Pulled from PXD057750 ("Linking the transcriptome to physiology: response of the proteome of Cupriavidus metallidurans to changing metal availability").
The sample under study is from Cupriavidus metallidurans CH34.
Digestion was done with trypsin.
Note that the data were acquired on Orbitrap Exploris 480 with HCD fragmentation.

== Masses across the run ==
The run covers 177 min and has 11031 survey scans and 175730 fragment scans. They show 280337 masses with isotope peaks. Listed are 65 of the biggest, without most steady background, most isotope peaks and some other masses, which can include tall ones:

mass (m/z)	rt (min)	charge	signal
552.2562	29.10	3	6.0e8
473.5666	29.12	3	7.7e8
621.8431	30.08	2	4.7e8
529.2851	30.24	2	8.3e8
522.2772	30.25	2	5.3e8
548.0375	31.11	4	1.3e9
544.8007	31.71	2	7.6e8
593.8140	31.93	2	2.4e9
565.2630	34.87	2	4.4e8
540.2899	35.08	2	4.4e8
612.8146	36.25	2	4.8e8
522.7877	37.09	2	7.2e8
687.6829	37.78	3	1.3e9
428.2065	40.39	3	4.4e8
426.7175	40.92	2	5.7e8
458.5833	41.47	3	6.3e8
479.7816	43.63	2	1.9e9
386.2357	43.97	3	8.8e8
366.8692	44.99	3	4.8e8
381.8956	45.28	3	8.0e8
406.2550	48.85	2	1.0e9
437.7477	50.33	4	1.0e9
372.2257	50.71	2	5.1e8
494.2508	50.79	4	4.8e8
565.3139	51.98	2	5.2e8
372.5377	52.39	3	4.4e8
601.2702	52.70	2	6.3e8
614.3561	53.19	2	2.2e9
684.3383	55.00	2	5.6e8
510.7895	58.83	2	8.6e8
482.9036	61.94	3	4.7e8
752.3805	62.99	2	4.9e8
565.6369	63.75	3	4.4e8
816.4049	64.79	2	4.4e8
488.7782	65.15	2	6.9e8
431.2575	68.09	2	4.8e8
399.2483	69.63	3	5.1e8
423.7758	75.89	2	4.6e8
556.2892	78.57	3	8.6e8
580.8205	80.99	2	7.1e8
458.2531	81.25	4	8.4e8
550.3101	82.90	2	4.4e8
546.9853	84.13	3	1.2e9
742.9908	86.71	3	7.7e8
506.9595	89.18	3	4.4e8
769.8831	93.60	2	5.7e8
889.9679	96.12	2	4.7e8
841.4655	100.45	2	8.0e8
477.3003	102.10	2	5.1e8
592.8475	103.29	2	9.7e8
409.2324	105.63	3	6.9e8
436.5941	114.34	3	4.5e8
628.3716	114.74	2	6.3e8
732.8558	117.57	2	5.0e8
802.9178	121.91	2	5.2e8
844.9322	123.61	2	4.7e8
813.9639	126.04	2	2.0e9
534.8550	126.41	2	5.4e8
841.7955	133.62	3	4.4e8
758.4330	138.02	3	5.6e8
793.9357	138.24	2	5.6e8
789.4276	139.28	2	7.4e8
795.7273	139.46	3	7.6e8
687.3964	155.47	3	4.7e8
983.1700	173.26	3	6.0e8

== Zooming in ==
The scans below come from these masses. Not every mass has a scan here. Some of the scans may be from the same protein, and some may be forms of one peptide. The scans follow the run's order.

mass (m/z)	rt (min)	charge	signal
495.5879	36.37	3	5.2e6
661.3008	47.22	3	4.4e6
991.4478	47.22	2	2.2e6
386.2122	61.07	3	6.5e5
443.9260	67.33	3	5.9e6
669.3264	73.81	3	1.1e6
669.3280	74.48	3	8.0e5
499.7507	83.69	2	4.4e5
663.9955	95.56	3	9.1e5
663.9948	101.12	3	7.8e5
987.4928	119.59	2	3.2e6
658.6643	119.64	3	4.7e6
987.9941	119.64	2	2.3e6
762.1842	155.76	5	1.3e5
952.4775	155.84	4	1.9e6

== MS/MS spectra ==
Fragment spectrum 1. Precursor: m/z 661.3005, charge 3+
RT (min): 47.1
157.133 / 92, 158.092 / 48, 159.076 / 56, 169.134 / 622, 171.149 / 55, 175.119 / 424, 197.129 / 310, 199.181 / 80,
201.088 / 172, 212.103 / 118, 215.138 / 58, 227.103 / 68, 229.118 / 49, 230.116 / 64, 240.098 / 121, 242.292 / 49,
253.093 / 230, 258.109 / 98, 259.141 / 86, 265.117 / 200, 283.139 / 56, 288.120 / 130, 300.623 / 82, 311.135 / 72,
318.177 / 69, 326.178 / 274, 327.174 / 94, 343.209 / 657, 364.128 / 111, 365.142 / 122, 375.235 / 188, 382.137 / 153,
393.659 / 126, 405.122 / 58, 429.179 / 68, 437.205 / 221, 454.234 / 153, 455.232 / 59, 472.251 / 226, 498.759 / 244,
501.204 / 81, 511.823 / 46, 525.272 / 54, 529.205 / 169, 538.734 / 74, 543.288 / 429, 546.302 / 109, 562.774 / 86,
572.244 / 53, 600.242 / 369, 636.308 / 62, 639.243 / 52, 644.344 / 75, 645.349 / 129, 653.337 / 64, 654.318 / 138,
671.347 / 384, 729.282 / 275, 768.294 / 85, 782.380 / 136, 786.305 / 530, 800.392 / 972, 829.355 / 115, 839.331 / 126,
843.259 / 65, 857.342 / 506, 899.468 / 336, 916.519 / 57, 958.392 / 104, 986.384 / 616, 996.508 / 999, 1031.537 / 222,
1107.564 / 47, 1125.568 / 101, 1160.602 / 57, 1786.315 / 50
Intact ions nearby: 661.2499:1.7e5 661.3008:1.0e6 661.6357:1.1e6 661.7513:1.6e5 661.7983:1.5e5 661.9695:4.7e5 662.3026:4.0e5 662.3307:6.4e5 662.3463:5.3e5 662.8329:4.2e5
Suggested sequence: HDEFAEGAEPVEQAEPAR
Certainty: 0.99
From: Protein translocase subunit SecA (secA, Q1LIN6)
Assignments: y1-NH3+ (158.092), internal PV-CO (169.134), y1+ (175.119), internal PV (197.129), internal AE (201.088), internal EP (227.103), internal VE (229.118), internal EQ-CO (230.116), internal EQ-H2O (240.098), b2+ (253.093), internal EQ (258.109), b5++ (300.623), y6-H2O++ (327.174), y3+ (343.209), b3-H2O+ (364.128), b6++ (365.142), b3+ (382.137), b7++ (393.659), b8++ (429.179), y4+ (472.251), y9++ (498.759), b4+ (529.205), y5+ (543.288), a5+ (572.244), b5+ (600.242), y6-H2O+ (653.337), y6-NH3+ (654.318), y6+ (671.347), b6+ (729.282), b7-H2O+ (768.294), y7-H2O+ (782.380), b7+ (786.305), y7+ (800.392), b8-H2O+ (839.331), b8+ (857.342), a9+ (958.392), b9+ (986.384), y9+ (996.508)

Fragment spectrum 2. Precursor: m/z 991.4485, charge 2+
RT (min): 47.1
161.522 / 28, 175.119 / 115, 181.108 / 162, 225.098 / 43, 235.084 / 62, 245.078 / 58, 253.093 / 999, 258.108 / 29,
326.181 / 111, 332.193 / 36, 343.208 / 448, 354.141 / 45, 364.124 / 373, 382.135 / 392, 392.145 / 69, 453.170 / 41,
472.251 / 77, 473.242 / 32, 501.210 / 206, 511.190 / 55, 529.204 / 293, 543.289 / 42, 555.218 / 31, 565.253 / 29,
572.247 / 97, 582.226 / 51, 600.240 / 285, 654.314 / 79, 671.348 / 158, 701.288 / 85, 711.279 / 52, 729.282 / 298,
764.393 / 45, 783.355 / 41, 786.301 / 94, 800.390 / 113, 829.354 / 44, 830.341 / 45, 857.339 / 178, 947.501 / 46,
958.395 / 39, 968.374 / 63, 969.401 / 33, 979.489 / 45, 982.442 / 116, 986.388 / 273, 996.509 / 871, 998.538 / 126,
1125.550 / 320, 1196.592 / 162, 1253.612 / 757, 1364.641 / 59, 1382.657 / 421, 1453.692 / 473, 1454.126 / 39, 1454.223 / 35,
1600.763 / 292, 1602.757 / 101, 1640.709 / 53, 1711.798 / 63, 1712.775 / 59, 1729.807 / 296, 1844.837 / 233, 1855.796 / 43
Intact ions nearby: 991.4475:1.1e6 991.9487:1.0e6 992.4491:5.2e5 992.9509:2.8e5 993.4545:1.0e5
The same neutral mass as scan 1, at another charge and at about the same time. Shared peaks include that scan's b9+, y1+, y3+, y4+, y5+, y6+, y7+ and y9+.
Suggested sequence: HDEFAEGAEPVEQAEPAR
Certainty: 0.99
From: Protein translocase subunit SecA (secA, Q1LIN6)
Assignments: y1+ (175.119), a2+ (225.098), b2-H2O+ (235.084), internal DE (245.078), b2+ (253.093), internal EQ (258.108), y3-NH3+ (326.181), y3+ (343.208), a3+ (354.141), b3-H2O+ (364.124), b3+ (382.135), internal DEF (392.145), y4+ (472.251), a4+ (501.210), b4-H2O+ (511.190), b4+ (529.204), y5+ (543.289), a5+ (572.247), b5-H2O+ (582.226), b5+ (600.240), y6-NH3+ (654.314), y6+ (671.348), a6+ (701.288), b6-H2O+ (711.279), b6+ (729.282), b7+ (786.301), y7+ (800.390), a8+ (829.354), b8+ (857.339), a9+ (958.395), b9-H2O+ (968.374), y9-NH3+ (979.489), p-H2O++ (982.442), b9+ (986.388), y9+ (996.509), y10+ (1125.550), y11+ (1196.592), y12+ (1253.612), y13-H2O+ (1364.641), y13+ (1382.657), y14+ (1453.692), y15+ (1600.763), y16-H2O+ (1711.798), y16-NH3+ (1712.775), y16+ (1729.807), y17+ (1844.837)

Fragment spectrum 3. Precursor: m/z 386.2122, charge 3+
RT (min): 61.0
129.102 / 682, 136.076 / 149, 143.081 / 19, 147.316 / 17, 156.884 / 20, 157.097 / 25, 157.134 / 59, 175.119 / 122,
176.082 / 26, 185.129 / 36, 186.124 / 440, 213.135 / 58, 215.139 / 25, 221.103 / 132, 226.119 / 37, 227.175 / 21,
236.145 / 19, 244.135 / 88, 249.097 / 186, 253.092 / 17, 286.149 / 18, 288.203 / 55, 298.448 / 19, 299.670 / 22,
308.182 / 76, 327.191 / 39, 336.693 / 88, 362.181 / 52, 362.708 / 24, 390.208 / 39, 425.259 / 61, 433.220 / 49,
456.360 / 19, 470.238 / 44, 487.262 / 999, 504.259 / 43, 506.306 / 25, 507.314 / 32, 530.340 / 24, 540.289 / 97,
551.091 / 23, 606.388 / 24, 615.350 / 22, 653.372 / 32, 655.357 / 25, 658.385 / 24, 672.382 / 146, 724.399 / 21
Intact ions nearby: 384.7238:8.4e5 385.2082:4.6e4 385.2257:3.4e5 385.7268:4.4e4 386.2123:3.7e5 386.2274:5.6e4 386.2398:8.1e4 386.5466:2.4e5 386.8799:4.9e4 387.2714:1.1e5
Suggested sequence: (-18.01)-EHLAALDHLR
Certainty: 0.55
Runners-up: anything else (0.45)
From: Protein translocase subunit SecA (secA, Q1LIN6), if the peptide is right
Assignments: y1+ (175.119), y3++ (213.135), a2+ (221.103), b2+ (249.097), y2+ (288.203), y5++ (327.191), b3+ (362.181), y6++ (362.708), y3+ (425.259), b4+ (433.220), b5+ (504.259), y4+ (540.289), y5+ (653.372)

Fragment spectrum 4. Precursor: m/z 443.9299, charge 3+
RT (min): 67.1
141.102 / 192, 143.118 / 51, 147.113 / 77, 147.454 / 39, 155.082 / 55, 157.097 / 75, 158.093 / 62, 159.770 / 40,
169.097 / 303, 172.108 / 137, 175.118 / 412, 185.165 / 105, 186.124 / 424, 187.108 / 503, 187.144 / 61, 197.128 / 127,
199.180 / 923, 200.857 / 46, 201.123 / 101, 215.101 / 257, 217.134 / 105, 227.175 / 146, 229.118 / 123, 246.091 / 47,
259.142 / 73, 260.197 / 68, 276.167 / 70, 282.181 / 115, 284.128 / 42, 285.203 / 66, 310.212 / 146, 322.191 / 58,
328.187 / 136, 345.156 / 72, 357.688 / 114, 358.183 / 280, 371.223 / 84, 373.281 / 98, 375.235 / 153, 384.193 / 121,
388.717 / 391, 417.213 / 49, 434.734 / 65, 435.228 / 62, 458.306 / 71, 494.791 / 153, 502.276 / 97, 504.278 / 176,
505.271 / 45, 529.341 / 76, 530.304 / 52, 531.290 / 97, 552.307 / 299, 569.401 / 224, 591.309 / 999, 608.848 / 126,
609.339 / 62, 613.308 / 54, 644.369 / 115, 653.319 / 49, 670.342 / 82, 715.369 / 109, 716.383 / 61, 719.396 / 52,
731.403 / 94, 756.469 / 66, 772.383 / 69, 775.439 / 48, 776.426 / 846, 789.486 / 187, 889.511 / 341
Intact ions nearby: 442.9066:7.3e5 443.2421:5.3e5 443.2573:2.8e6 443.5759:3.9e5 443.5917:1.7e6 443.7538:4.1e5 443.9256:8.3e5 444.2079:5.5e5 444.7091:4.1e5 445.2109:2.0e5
Suggested sequence: LLDVIK(+57.02)SEVTR
Certainty: 0.90
From: Protein translocase subunit SecA (secA, Q1LIN6)
Assignments: y1-NH3+ (158.093), y1+ (175.118), internal DV-CO (187.108), a2+ (199.180), internal VT (201.123), internal DV (215.101), b2+ (227.175), internal LD (229.118), y2-NH3+ (259.142), y2+ (276.167), internal LDV (328.187), y3+ (375.235), y6++ (388.717), y8++ (494.791), y4+ (504.278), y9++ (552.307), y5+ (591.309), y10++ (608.848), y6+ (776.426), y7+ (889.511)

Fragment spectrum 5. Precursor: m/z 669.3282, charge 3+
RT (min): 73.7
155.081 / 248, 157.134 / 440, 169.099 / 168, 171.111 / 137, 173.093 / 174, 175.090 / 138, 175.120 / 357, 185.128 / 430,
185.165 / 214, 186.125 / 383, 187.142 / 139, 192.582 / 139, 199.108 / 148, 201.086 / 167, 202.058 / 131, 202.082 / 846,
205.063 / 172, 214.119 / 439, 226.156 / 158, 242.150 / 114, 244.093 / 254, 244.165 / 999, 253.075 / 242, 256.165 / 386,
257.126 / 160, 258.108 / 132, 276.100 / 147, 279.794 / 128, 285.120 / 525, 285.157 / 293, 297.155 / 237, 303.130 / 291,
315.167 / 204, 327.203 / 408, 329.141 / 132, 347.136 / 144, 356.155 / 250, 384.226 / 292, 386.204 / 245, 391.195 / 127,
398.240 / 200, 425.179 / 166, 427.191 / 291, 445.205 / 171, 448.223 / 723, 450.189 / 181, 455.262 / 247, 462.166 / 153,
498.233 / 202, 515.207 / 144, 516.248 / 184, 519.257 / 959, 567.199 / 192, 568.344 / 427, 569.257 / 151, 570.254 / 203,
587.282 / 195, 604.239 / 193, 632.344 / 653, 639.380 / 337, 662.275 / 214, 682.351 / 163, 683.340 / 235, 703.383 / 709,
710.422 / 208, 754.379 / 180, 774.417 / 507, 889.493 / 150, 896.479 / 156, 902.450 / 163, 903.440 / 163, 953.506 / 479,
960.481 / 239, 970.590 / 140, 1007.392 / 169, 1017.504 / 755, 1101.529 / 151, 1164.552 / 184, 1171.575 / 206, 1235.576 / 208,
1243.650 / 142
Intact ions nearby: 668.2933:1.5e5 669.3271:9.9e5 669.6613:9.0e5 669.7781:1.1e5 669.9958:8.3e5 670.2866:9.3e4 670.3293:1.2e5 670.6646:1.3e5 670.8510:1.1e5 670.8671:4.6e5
Suggested sequence: SNTAAAALAAM(+15.99)GGEAALAGM(+15.99)PK
Certainty: 0.99
From: Protein translocase subunit SecA (secA, Q1LIN6)
Assignments: internal TA-H2O (155.081), internal AL-CO (157.134), internal TA (173.093), internal AL (185.128), internal EA (201.086), b2+ (202.082), internal M(+15.99)G (205.063), internal AAA (214.119), y2-H2O+ (226.156), internal LAG (242.150), internal GGE (244.093), y2+ (244.165), internal AAL (256.165), internal GEA (258.108), internal AM(+15.99)G (276.100), b3-H2O+ (285.120), internal AAAA (285.157), b3+ (303.130), internal TAAA (315.167), y3-CH4SO+ (327.203), internal AAM(+15.99)G (347.136), b4-H2O+ (356.155), y4-CH4SO+ (384.226), y3+ (391.195), b5-H2O+ (427.191), b5+ (445.205), y4+ (448.223), y5-CH4SO+ (455.262), b6-H2O+ (498.233), b6+ (516.248), y5+ (519.257), y6-CH4SO+ (568.344), b7-NH3+ (570.254), b7+ (587.282), y6+ (632.344), y7-CH4SO+ (639.380), b8-H2O+ (682.351), b8-NH3+ (683.340), y7+ (703.383), y8-CH4SO+ (710.422), b9-NH3+ (754.379), y8+ (774.417), y10-CH4SO+ (896.479), y11-CH4SO+ (953.506), y10+ (960.481), y11+ (1017.504), y12+ (1164.552), y13-CH4SO+ (1171.575), y13+ (1235.576)

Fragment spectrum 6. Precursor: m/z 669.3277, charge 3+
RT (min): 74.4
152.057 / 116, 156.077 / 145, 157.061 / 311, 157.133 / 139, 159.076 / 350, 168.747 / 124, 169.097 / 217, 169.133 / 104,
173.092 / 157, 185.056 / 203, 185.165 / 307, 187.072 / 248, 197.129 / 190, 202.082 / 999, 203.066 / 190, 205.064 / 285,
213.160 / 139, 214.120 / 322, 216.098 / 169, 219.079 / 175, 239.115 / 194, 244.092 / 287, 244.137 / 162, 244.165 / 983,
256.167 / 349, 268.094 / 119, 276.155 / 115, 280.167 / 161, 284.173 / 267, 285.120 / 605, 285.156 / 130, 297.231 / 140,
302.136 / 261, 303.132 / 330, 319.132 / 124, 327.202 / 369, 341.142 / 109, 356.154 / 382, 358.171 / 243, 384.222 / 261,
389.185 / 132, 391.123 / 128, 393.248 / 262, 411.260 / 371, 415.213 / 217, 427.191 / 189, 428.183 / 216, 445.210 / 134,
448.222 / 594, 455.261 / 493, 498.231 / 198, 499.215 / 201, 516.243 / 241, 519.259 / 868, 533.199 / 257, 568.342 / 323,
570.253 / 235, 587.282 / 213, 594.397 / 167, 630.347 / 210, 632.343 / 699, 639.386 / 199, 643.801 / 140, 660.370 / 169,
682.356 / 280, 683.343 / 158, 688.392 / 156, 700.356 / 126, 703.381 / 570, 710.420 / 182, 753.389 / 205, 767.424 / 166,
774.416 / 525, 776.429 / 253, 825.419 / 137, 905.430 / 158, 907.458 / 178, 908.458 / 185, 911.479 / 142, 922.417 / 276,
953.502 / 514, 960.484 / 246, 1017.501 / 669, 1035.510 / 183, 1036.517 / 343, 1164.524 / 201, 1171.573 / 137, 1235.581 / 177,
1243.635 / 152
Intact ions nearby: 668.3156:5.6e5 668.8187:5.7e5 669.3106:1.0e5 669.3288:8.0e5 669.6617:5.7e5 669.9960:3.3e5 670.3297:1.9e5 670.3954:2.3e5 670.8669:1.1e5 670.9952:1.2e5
Same precursor as scan 5. Recurring here: scan 5's y4+, y5+, y6+, y7+, y8+, y10+, y11+ and y13+.
Suggested sequence: SNTAAAALAAM(+15.99)GGEAALAGM(+15.99)PK
Certainty: 0.99
From: Protein translocase subunit SecA (secA, Q1LIN6)
Assignments: internal GE-CO (159.076), internal TA (173.092), b2-NH3+ (185.056), internal GE (187.072), b2+ (202.082), internal M(+15.99)G (205.064), internal AAA (214.120), y4-NH3++ (216.098), internal AM(+15.99) (219.079), internal GGE (244.092), y2+ (244.165), internal AAL (256.167), b3-H2O+ (285.120), internal AAAA (285.156), b3+ (303.132), y3-CH4SO+ (327.202), b4-H2O+ (356.154), internal NTAA (358.171), y4-CH4SO+ (384.222), internal LAGM(+15.99) (389.185), b5-H2O+ (427.191), b5-NH3+ (428.183), b5+ (445.210), y4+ (448.222), y5-CH4SO+ (455.261), b6-H2O+ (498.231), b6-NH3+ (499.215), b6+ (516.243), y5+ (519.259), y6-CH4SO+ (568.342), b7-NH3+ (570.253), b7+ (587.282), y6+ (632.343), y7-CH4SO+ (639.386), b8-H2O+ (682.356), b8-NH3+ (683.343), b8+ (700.356), y7+ (703.381), y8-CH4SO+ (710.420), b9-H2O+ (753.389), y8+ (774.416), b10-NH3+ (825.419), y11-CH4SO+ (953.502), y10+ (960.484), y11+ (1017.501), y12+ (1164.524), y13-CH4SO+ (1171.573), y13+ (1235.581)

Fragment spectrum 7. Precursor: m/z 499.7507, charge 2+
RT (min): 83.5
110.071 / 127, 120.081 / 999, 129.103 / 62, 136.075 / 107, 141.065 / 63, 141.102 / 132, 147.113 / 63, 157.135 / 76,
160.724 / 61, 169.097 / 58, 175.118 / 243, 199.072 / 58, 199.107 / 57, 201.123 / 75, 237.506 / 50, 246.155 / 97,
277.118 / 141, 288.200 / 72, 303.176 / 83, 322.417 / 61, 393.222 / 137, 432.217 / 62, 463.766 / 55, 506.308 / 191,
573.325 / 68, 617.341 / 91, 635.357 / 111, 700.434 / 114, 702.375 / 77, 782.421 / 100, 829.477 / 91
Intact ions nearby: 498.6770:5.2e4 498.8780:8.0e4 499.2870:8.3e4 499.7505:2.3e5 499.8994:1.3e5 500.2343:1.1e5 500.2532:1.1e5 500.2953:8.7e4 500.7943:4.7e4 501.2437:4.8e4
Suggested sequence: ESFELFAR
Certainty: 0.99
From: Protein translocase subunit SecA (secA, Q1LIN6)
Assignments: imm F (120.081), y1+ (175.118), b2-H2O+ (199.072), y2+ (246.155), internal FE (277.118), y3+ (393.222), y4+ (506.308), y5-H2O+ (617.341), y5+ (635.357), y6+ (782.421)

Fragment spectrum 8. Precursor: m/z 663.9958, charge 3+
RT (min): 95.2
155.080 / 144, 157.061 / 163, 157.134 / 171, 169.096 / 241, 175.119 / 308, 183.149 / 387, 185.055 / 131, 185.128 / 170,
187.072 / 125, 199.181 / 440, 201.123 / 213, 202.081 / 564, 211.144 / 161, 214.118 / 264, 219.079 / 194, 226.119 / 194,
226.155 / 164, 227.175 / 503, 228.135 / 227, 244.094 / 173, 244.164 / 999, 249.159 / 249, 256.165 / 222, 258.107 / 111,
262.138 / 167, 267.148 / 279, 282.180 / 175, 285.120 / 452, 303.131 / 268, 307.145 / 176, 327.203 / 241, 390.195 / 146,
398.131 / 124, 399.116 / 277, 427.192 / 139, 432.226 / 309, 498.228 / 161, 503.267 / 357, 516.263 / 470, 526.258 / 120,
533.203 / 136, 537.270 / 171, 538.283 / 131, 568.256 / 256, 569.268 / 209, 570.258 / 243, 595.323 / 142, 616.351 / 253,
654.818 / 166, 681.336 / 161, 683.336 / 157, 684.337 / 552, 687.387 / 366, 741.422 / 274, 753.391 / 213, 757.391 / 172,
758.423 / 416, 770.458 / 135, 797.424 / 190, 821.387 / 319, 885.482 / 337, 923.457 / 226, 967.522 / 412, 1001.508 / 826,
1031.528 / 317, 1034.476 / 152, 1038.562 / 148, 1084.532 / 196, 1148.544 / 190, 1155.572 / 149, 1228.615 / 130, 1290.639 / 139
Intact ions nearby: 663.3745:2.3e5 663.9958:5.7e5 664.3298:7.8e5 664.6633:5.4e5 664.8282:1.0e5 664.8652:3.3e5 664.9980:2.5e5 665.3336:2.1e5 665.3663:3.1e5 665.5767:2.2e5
Compared with scan 6, this peptide measures about 16.00 Da lighter. Shared peaks include that scan's b2+, b3+ and y2+. Moved by the same mass: scan 6's y4+ to 432.226, y5+ to 503.267, y6+ to 616.351, y7+ to 687.387, y8+ to 758.423.
Suggested sequence: SNTAAAALAAM(+15.99)GGEAALAGMPK
Certainty: 0.99
From: Protein translocase subunit SecA (secA, Q1LIN6)
Assignments: b2-NH3+ (185.055), b2+ (202.081), internal AAA (214.118), y2-H2O+ (226.155), internal GGE (244.094), y2+ (244.164), internal AAL (256.165), internal GEA (258.107), b3-H2O+ (285.120), b3+ (303.131), internal AAAL (327.203), b5-H2O+ (427.192), y4+ (432.226), b6-H2O+ (498.228), y5+ (503.267), b7-H2O+ (569.268), b7-NH3+ (570.258), y6+ (616.351), b8-NH3+ (683.336), y7+ (687.387), b9-H2O+ (753.391), y8+ (758.423), y11+ (1001.508), y12+ (1148.544), y14+ (1290.639)

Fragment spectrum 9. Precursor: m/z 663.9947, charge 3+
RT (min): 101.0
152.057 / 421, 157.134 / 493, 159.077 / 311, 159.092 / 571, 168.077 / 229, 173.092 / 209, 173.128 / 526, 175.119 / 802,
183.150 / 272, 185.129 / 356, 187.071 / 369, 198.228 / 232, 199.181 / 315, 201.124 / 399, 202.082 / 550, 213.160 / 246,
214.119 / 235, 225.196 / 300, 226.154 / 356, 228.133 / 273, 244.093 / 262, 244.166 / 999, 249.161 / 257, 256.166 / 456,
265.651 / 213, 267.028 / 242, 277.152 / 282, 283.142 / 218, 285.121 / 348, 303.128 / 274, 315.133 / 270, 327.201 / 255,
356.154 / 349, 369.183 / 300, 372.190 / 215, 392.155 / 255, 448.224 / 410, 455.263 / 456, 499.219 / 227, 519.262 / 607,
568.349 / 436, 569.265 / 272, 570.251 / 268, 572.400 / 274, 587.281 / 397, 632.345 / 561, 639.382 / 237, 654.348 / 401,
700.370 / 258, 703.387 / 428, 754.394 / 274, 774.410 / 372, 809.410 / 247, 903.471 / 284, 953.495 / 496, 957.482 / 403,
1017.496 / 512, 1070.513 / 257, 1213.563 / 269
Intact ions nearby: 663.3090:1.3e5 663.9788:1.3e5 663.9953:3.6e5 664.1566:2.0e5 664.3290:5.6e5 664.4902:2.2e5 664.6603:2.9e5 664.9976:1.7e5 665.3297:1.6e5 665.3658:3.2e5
Same precursor as scan 8, but 6 min later. A modification may sit on another residue here, which would move the fragments between the two sites. Recurring here: scan 8's b2+, b3+ and y2+.
Suggested sequence: SNTAAAALAAMGGEAALAGM(+15.99)PK
Certainty: 0.99
From: Protein translocase subunit SecA (secA, Q1LIN6)
Assignments: b2+ (202.082), internal AAA (214.119), y2-H2O+ (226.154), internal GGE (244.093), y2+ (244.166), internal AAL (256.166), b3-H2O+ (285.121), b3+ (303.128), internal GGEA (315.133), y3-CH4SO+ (327.201), b4-H2O+ (356.154), y4+ (448.224), y5-CH4SO+ (455.263), b6-NH3+ (499.219), y5+ (519.262), y6-CH4SO+ (568.349), b7-H2O+ (569.265), b7-NH3+ (570.251), b7+ (587.281), y6+ (632.345), y7-CH4SO+ (639.382), b8+ (700.370), y7+ (703.387), y8+ (774.410), y9+ (903.471), y11+ (1017.496), b13-NH3+ (1070.513)

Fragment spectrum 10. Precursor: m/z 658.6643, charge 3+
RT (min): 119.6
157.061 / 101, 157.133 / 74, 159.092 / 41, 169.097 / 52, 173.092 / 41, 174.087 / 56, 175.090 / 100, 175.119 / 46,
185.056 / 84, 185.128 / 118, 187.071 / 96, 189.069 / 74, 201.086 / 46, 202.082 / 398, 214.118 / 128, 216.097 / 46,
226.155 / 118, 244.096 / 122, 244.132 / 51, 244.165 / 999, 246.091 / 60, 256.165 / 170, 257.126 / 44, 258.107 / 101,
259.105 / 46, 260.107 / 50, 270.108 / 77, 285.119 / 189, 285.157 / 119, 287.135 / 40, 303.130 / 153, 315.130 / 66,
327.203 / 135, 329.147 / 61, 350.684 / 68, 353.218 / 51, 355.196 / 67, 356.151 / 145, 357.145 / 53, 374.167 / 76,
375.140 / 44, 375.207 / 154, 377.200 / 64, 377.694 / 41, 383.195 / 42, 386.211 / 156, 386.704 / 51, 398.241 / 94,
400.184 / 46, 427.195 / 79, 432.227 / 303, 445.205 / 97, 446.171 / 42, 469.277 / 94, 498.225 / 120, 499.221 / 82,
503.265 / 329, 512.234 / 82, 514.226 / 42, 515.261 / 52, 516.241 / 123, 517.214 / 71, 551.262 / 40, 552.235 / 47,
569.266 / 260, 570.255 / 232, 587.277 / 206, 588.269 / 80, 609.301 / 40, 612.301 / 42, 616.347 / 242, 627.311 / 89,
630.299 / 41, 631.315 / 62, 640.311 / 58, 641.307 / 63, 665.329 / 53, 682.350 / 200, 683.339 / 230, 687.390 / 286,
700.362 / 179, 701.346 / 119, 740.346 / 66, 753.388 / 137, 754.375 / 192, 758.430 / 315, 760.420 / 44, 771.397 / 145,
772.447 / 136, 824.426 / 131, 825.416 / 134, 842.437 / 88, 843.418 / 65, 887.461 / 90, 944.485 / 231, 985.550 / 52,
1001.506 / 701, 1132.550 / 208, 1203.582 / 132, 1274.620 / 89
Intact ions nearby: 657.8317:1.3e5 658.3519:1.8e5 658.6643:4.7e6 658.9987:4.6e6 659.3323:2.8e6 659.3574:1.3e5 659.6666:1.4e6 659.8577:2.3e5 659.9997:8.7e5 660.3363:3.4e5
Compared with scan 9, the neutral mass is about 15.99 Da lighter. Recurring here: that scan's b2+, b3+, b7+, b8+ and y2+. Shifted by that mass: that scan's y4+ to 432.227, y5+ to 503.265, y6+ to 616.347, y7+ to 687.390, y8+ to 758.430.
Suggested sequence: SNTAAAALAAMGGEAALAGMPK
Certainty: 0.99
From: Protein translocase subunit SecA (secA, Q1LIN6)
Assignments: internal AL-CO (157.133), internal TA (173.092), a2+ (174.087), b2-NH3+ (185.056), internal AL (185.128), internal GE (187.071), internal MG (189.069), internal EA (201.086), b2+ (202.082), internal AAA (214.118), internal NT (216.097), y2-H2O+ (226.155), y2+ (244.165), internal MGG (246.091), internal AAL (256.165), internal GEA (258.107), internal AMG (260.107), b3-H2O+ (285.119), internal AAAA (285.157), internal NTA (287.135), b3+ (303.130), internal GGEA (315.130), internal AAAL (327.203), internal GEAA (329.147), b4-NH3+ (357.145), b4+ (374.167), y3+ (375.207), b5-H2O+ (427.195), y4+ (432.227), b5+ (445.205), b6-H2O+ (498.225), y5+ (503.265), b6+ (516.241), b7-H2O+ (569.266), b7-NH3+ (570.255), b7+ (587.277), y6+ (616.347), b8-H2O+ (682.350), b8-NH3+ (683.339), y7+ (687.390), b8+ (700.362), b9-H2O+ (753.388), b9-NH3+ (754.375), y8+ (758.430), b9+ (771.397), b10-H2O+ (824.426), b10-NH3+ (825.416), b10+ (842.437), y9+ (887.461), y10+ (944.485), y11+ (1001.506), y12+ (1132.550), y13+ (1203.582), y14+ (1274.620)

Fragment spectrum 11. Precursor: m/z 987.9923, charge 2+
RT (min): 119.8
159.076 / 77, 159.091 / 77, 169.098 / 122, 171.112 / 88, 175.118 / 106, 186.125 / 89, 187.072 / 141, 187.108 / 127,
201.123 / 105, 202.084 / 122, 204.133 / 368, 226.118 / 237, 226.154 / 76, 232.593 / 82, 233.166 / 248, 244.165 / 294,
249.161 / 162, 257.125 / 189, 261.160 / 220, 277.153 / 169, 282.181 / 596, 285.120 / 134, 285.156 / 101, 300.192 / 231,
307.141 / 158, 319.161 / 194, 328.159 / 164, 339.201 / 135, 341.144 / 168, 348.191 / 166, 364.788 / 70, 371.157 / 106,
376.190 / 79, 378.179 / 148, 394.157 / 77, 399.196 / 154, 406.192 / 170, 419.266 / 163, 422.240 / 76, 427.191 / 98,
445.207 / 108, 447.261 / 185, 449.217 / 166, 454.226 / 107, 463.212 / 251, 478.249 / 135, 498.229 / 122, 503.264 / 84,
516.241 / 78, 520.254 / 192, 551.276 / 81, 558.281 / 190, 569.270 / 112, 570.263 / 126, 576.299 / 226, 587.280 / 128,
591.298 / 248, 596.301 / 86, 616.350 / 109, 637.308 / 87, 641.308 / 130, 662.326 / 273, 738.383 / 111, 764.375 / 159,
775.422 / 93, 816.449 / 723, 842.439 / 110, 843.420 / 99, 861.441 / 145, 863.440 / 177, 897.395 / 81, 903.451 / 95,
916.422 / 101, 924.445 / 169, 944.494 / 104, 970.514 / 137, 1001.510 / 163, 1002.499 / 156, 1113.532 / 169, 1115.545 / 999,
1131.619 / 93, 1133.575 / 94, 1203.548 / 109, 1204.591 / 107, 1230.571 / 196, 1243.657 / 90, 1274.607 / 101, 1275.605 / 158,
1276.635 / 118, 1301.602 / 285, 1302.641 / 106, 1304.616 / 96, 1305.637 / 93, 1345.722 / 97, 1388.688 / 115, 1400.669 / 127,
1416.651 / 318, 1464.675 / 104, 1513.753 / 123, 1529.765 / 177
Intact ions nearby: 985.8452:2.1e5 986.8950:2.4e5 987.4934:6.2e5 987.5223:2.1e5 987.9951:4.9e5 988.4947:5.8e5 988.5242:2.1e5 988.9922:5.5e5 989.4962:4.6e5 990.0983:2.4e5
Suggested sequence: SNTAAAALAAMGGEAALAGMPK with an M+1 precursor
Certainty: 0.90
From: Protein translocase subunit SecA (secA, Q1LIN6)
Assignments: b2+ (202.084), y2-H2O+ (226.154), y2+ (244.165), b3-H2O+ (285.120), b5-H2O+ (427.191), b5+ (445.207), b6-H2O+ (498.229), y5+ (503.264), b6+ (516.241), b7-H2O+ (569.270), b7-NH3+ (570.263), b7+ (587.280), y6+ (616.350), b10+ (842.439), y10+ (944.494), y11+ (1001.510), y14+ (1274.607), y14+ isotope (1275.605), y17+ (1529.765)

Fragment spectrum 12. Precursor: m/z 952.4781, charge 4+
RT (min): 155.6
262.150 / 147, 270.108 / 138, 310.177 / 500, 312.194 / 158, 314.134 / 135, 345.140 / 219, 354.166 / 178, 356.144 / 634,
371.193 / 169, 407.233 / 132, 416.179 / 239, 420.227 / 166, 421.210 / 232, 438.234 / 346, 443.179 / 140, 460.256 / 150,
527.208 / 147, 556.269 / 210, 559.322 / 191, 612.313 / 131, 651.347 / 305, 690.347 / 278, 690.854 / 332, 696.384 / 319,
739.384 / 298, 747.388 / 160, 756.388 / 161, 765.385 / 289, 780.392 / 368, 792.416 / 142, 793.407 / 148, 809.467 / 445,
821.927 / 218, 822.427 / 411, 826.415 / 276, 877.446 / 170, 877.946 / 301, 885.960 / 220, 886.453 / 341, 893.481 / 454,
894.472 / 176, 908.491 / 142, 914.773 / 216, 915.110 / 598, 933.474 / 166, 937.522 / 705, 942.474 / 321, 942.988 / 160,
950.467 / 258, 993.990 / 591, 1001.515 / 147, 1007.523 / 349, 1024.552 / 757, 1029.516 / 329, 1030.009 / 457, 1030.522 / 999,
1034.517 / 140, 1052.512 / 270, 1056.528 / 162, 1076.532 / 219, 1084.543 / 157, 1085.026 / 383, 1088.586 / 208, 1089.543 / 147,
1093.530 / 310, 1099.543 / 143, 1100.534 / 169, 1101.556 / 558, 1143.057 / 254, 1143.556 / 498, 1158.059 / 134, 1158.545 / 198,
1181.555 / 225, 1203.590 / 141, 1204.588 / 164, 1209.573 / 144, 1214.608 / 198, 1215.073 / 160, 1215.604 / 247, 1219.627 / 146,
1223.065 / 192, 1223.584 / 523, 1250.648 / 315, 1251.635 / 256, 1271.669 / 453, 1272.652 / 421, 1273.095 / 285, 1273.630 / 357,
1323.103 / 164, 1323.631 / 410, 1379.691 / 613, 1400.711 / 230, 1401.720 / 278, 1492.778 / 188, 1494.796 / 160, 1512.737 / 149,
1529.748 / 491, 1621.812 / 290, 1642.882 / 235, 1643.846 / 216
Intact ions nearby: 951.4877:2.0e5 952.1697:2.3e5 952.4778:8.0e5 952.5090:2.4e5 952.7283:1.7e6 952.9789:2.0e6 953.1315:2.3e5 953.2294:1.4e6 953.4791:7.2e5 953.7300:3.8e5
Suggested sequence: VVFNVHIQSPEELEQASEQIEEGLAHLENVQYK
Certainty: 0.99
From: Protein translocase subunit SecA (secA, Q1LIN6)
Assignments: y2+ (310.177), internal SPE (314.134), internal SEQ (345.140), internal PEE (356.144), internal LEQ (371.193), internal EQAS (416.179), y3-H2O+ (420.227), y3-NH3+ (421.210), y3+ (438.234), internal SPEE (443.179), b4+ (460.256), b5+ (559.322), y5+ (651.347), b12++ (690.347), b12++ isotope (690.854), b6+ (696.384), y13-H2O++ (756.388), y13++ (765.385), y6+ (780.392), b7+ (809.467), y14++ (821.927), y14++ isotope (822.427), y15-NH3++ (877.446), y15-NH3++ isotope (877.946), y15++ (885.960), y7+ (893.481), b8+ (937.522), y16++ (950.467), y17++ (993.990), b9-NH3+ (1007.523), b9+ (1024.552), y18++ (1029.516), y18++ isotope (1030.009), y8+ (1030.522), y9-NH3+ (1084.543), y19-NH3++ (1085.026), y19++ (1093.530), y9+ (1101.556), y20++ (1158.059), y31+++ (1203.590), y21++ (1214.608), b11+ (1250.648), y11+ (1271.669), b12+ (1379.691), y12+ (1400.711), y12+ isotope (1401.720), b13+ (1492.778), y13-NH3+ (1512.737), y13+ (1529.748), b14+ (1621.812)

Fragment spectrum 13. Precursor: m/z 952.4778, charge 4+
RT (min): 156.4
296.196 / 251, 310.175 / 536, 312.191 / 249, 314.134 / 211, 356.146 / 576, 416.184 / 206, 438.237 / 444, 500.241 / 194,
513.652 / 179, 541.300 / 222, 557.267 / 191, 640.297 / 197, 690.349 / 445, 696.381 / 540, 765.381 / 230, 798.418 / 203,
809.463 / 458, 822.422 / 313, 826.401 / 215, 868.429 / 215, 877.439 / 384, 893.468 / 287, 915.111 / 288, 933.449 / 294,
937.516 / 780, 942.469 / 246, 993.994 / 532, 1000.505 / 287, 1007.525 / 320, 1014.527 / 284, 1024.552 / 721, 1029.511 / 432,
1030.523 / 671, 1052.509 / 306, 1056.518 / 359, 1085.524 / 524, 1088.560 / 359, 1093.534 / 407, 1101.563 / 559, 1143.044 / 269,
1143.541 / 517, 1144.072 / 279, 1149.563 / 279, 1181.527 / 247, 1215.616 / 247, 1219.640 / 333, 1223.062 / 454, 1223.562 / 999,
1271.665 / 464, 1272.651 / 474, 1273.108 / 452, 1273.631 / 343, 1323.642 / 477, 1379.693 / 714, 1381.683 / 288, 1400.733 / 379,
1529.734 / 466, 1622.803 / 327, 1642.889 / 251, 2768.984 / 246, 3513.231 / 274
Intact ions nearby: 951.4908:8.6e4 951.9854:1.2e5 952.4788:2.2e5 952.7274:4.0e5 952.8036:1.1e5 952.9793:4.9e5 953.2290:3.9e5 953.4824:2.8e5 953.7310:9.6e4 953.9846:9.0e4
The same precursor as scan 12. Recurring here: that scan's y8+, y9+, y11+, y13+, y13++, y17++, y18++ and y19++.
Suggested sequence: VVFNVHIQSPEELEQASEQIEEGLAHLENVQYK
Certainty: 0.99
From: Protein translocase subunit SecA (secA, Q1LIN6)
Assignments: y2+ (310.175), internal SPE (314.134), internal PEE (356.146), y3+ (438.237), b12++ (690.349), b6+ (696.381), y13++ (765.381), b7+ (809.463), y15-NH3++ (877.439), y7+ (893.468), b8+ (937.516), y17++ (993.994), b9-NH3+ (1007.525), b9+ (1024.552), y18++ (1029.511), y8+ (1030.523), y19++ (1093.534), y9+ (1101.563), y11+ (1271.665), b12+ (1379.693), y13+ (1529.734)

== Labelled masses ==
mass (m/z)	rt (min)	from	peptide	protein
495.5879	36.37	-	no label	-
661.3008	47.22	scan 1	HDEFAEGAEPVEQAEPAR	secA
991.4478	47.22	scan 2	HDEFAEGAEPVEQAEPAR	secA
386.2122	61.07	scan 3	(-18.01)-EHLAALDHLR (uncertain)	secA, if the peptide is right
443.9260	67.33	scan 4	LLDVIK(+57.02)SEVTR	secA
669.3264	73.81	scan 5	SNTAAAALAAM(+15.99)GGEAALAGM(+15.99)PK	secA
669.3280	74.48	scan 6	SNTAAAALAAM(+15.99)GGEAALAGM(+15.99)PK	secA
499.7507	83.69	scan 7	ESFELFAR	secA
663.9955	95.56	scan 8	SNTAAAALAAM(+15.99)GGEAALAGMPK	secA
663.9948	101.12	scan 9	SNTAAAALAAMGGEAALAGM(+15.99)PK	secA
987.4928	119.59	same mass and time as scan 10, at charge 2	SNTAAAALAAMGGEAALAGMPK	secA
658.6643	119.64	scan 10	SNTAAAALAAMGGEAALAGMPK	secA
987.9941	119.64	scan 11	SNTAAAALAAMGGEAALAGMPK with an M+1 precursor	secA
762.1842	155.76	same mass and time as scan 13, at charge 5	VVFNVHIQSPEELEQASEQIEEGLAHLENVQYK	secA
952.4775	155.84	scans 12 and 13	VVFNVHIQSPEELEQASEQIEEGLAHLENVQYK	secA

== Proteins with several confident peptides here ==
- Scans 1, 2, 4, 5, 6, 7, 8, 9, 10, 11, 12 and 13: 5 peptides of Protein translocase subunit SecA (secA, Q1LIN6). These scans cover residues 816-907 of its 930 residues. Scan 3 may belong here too.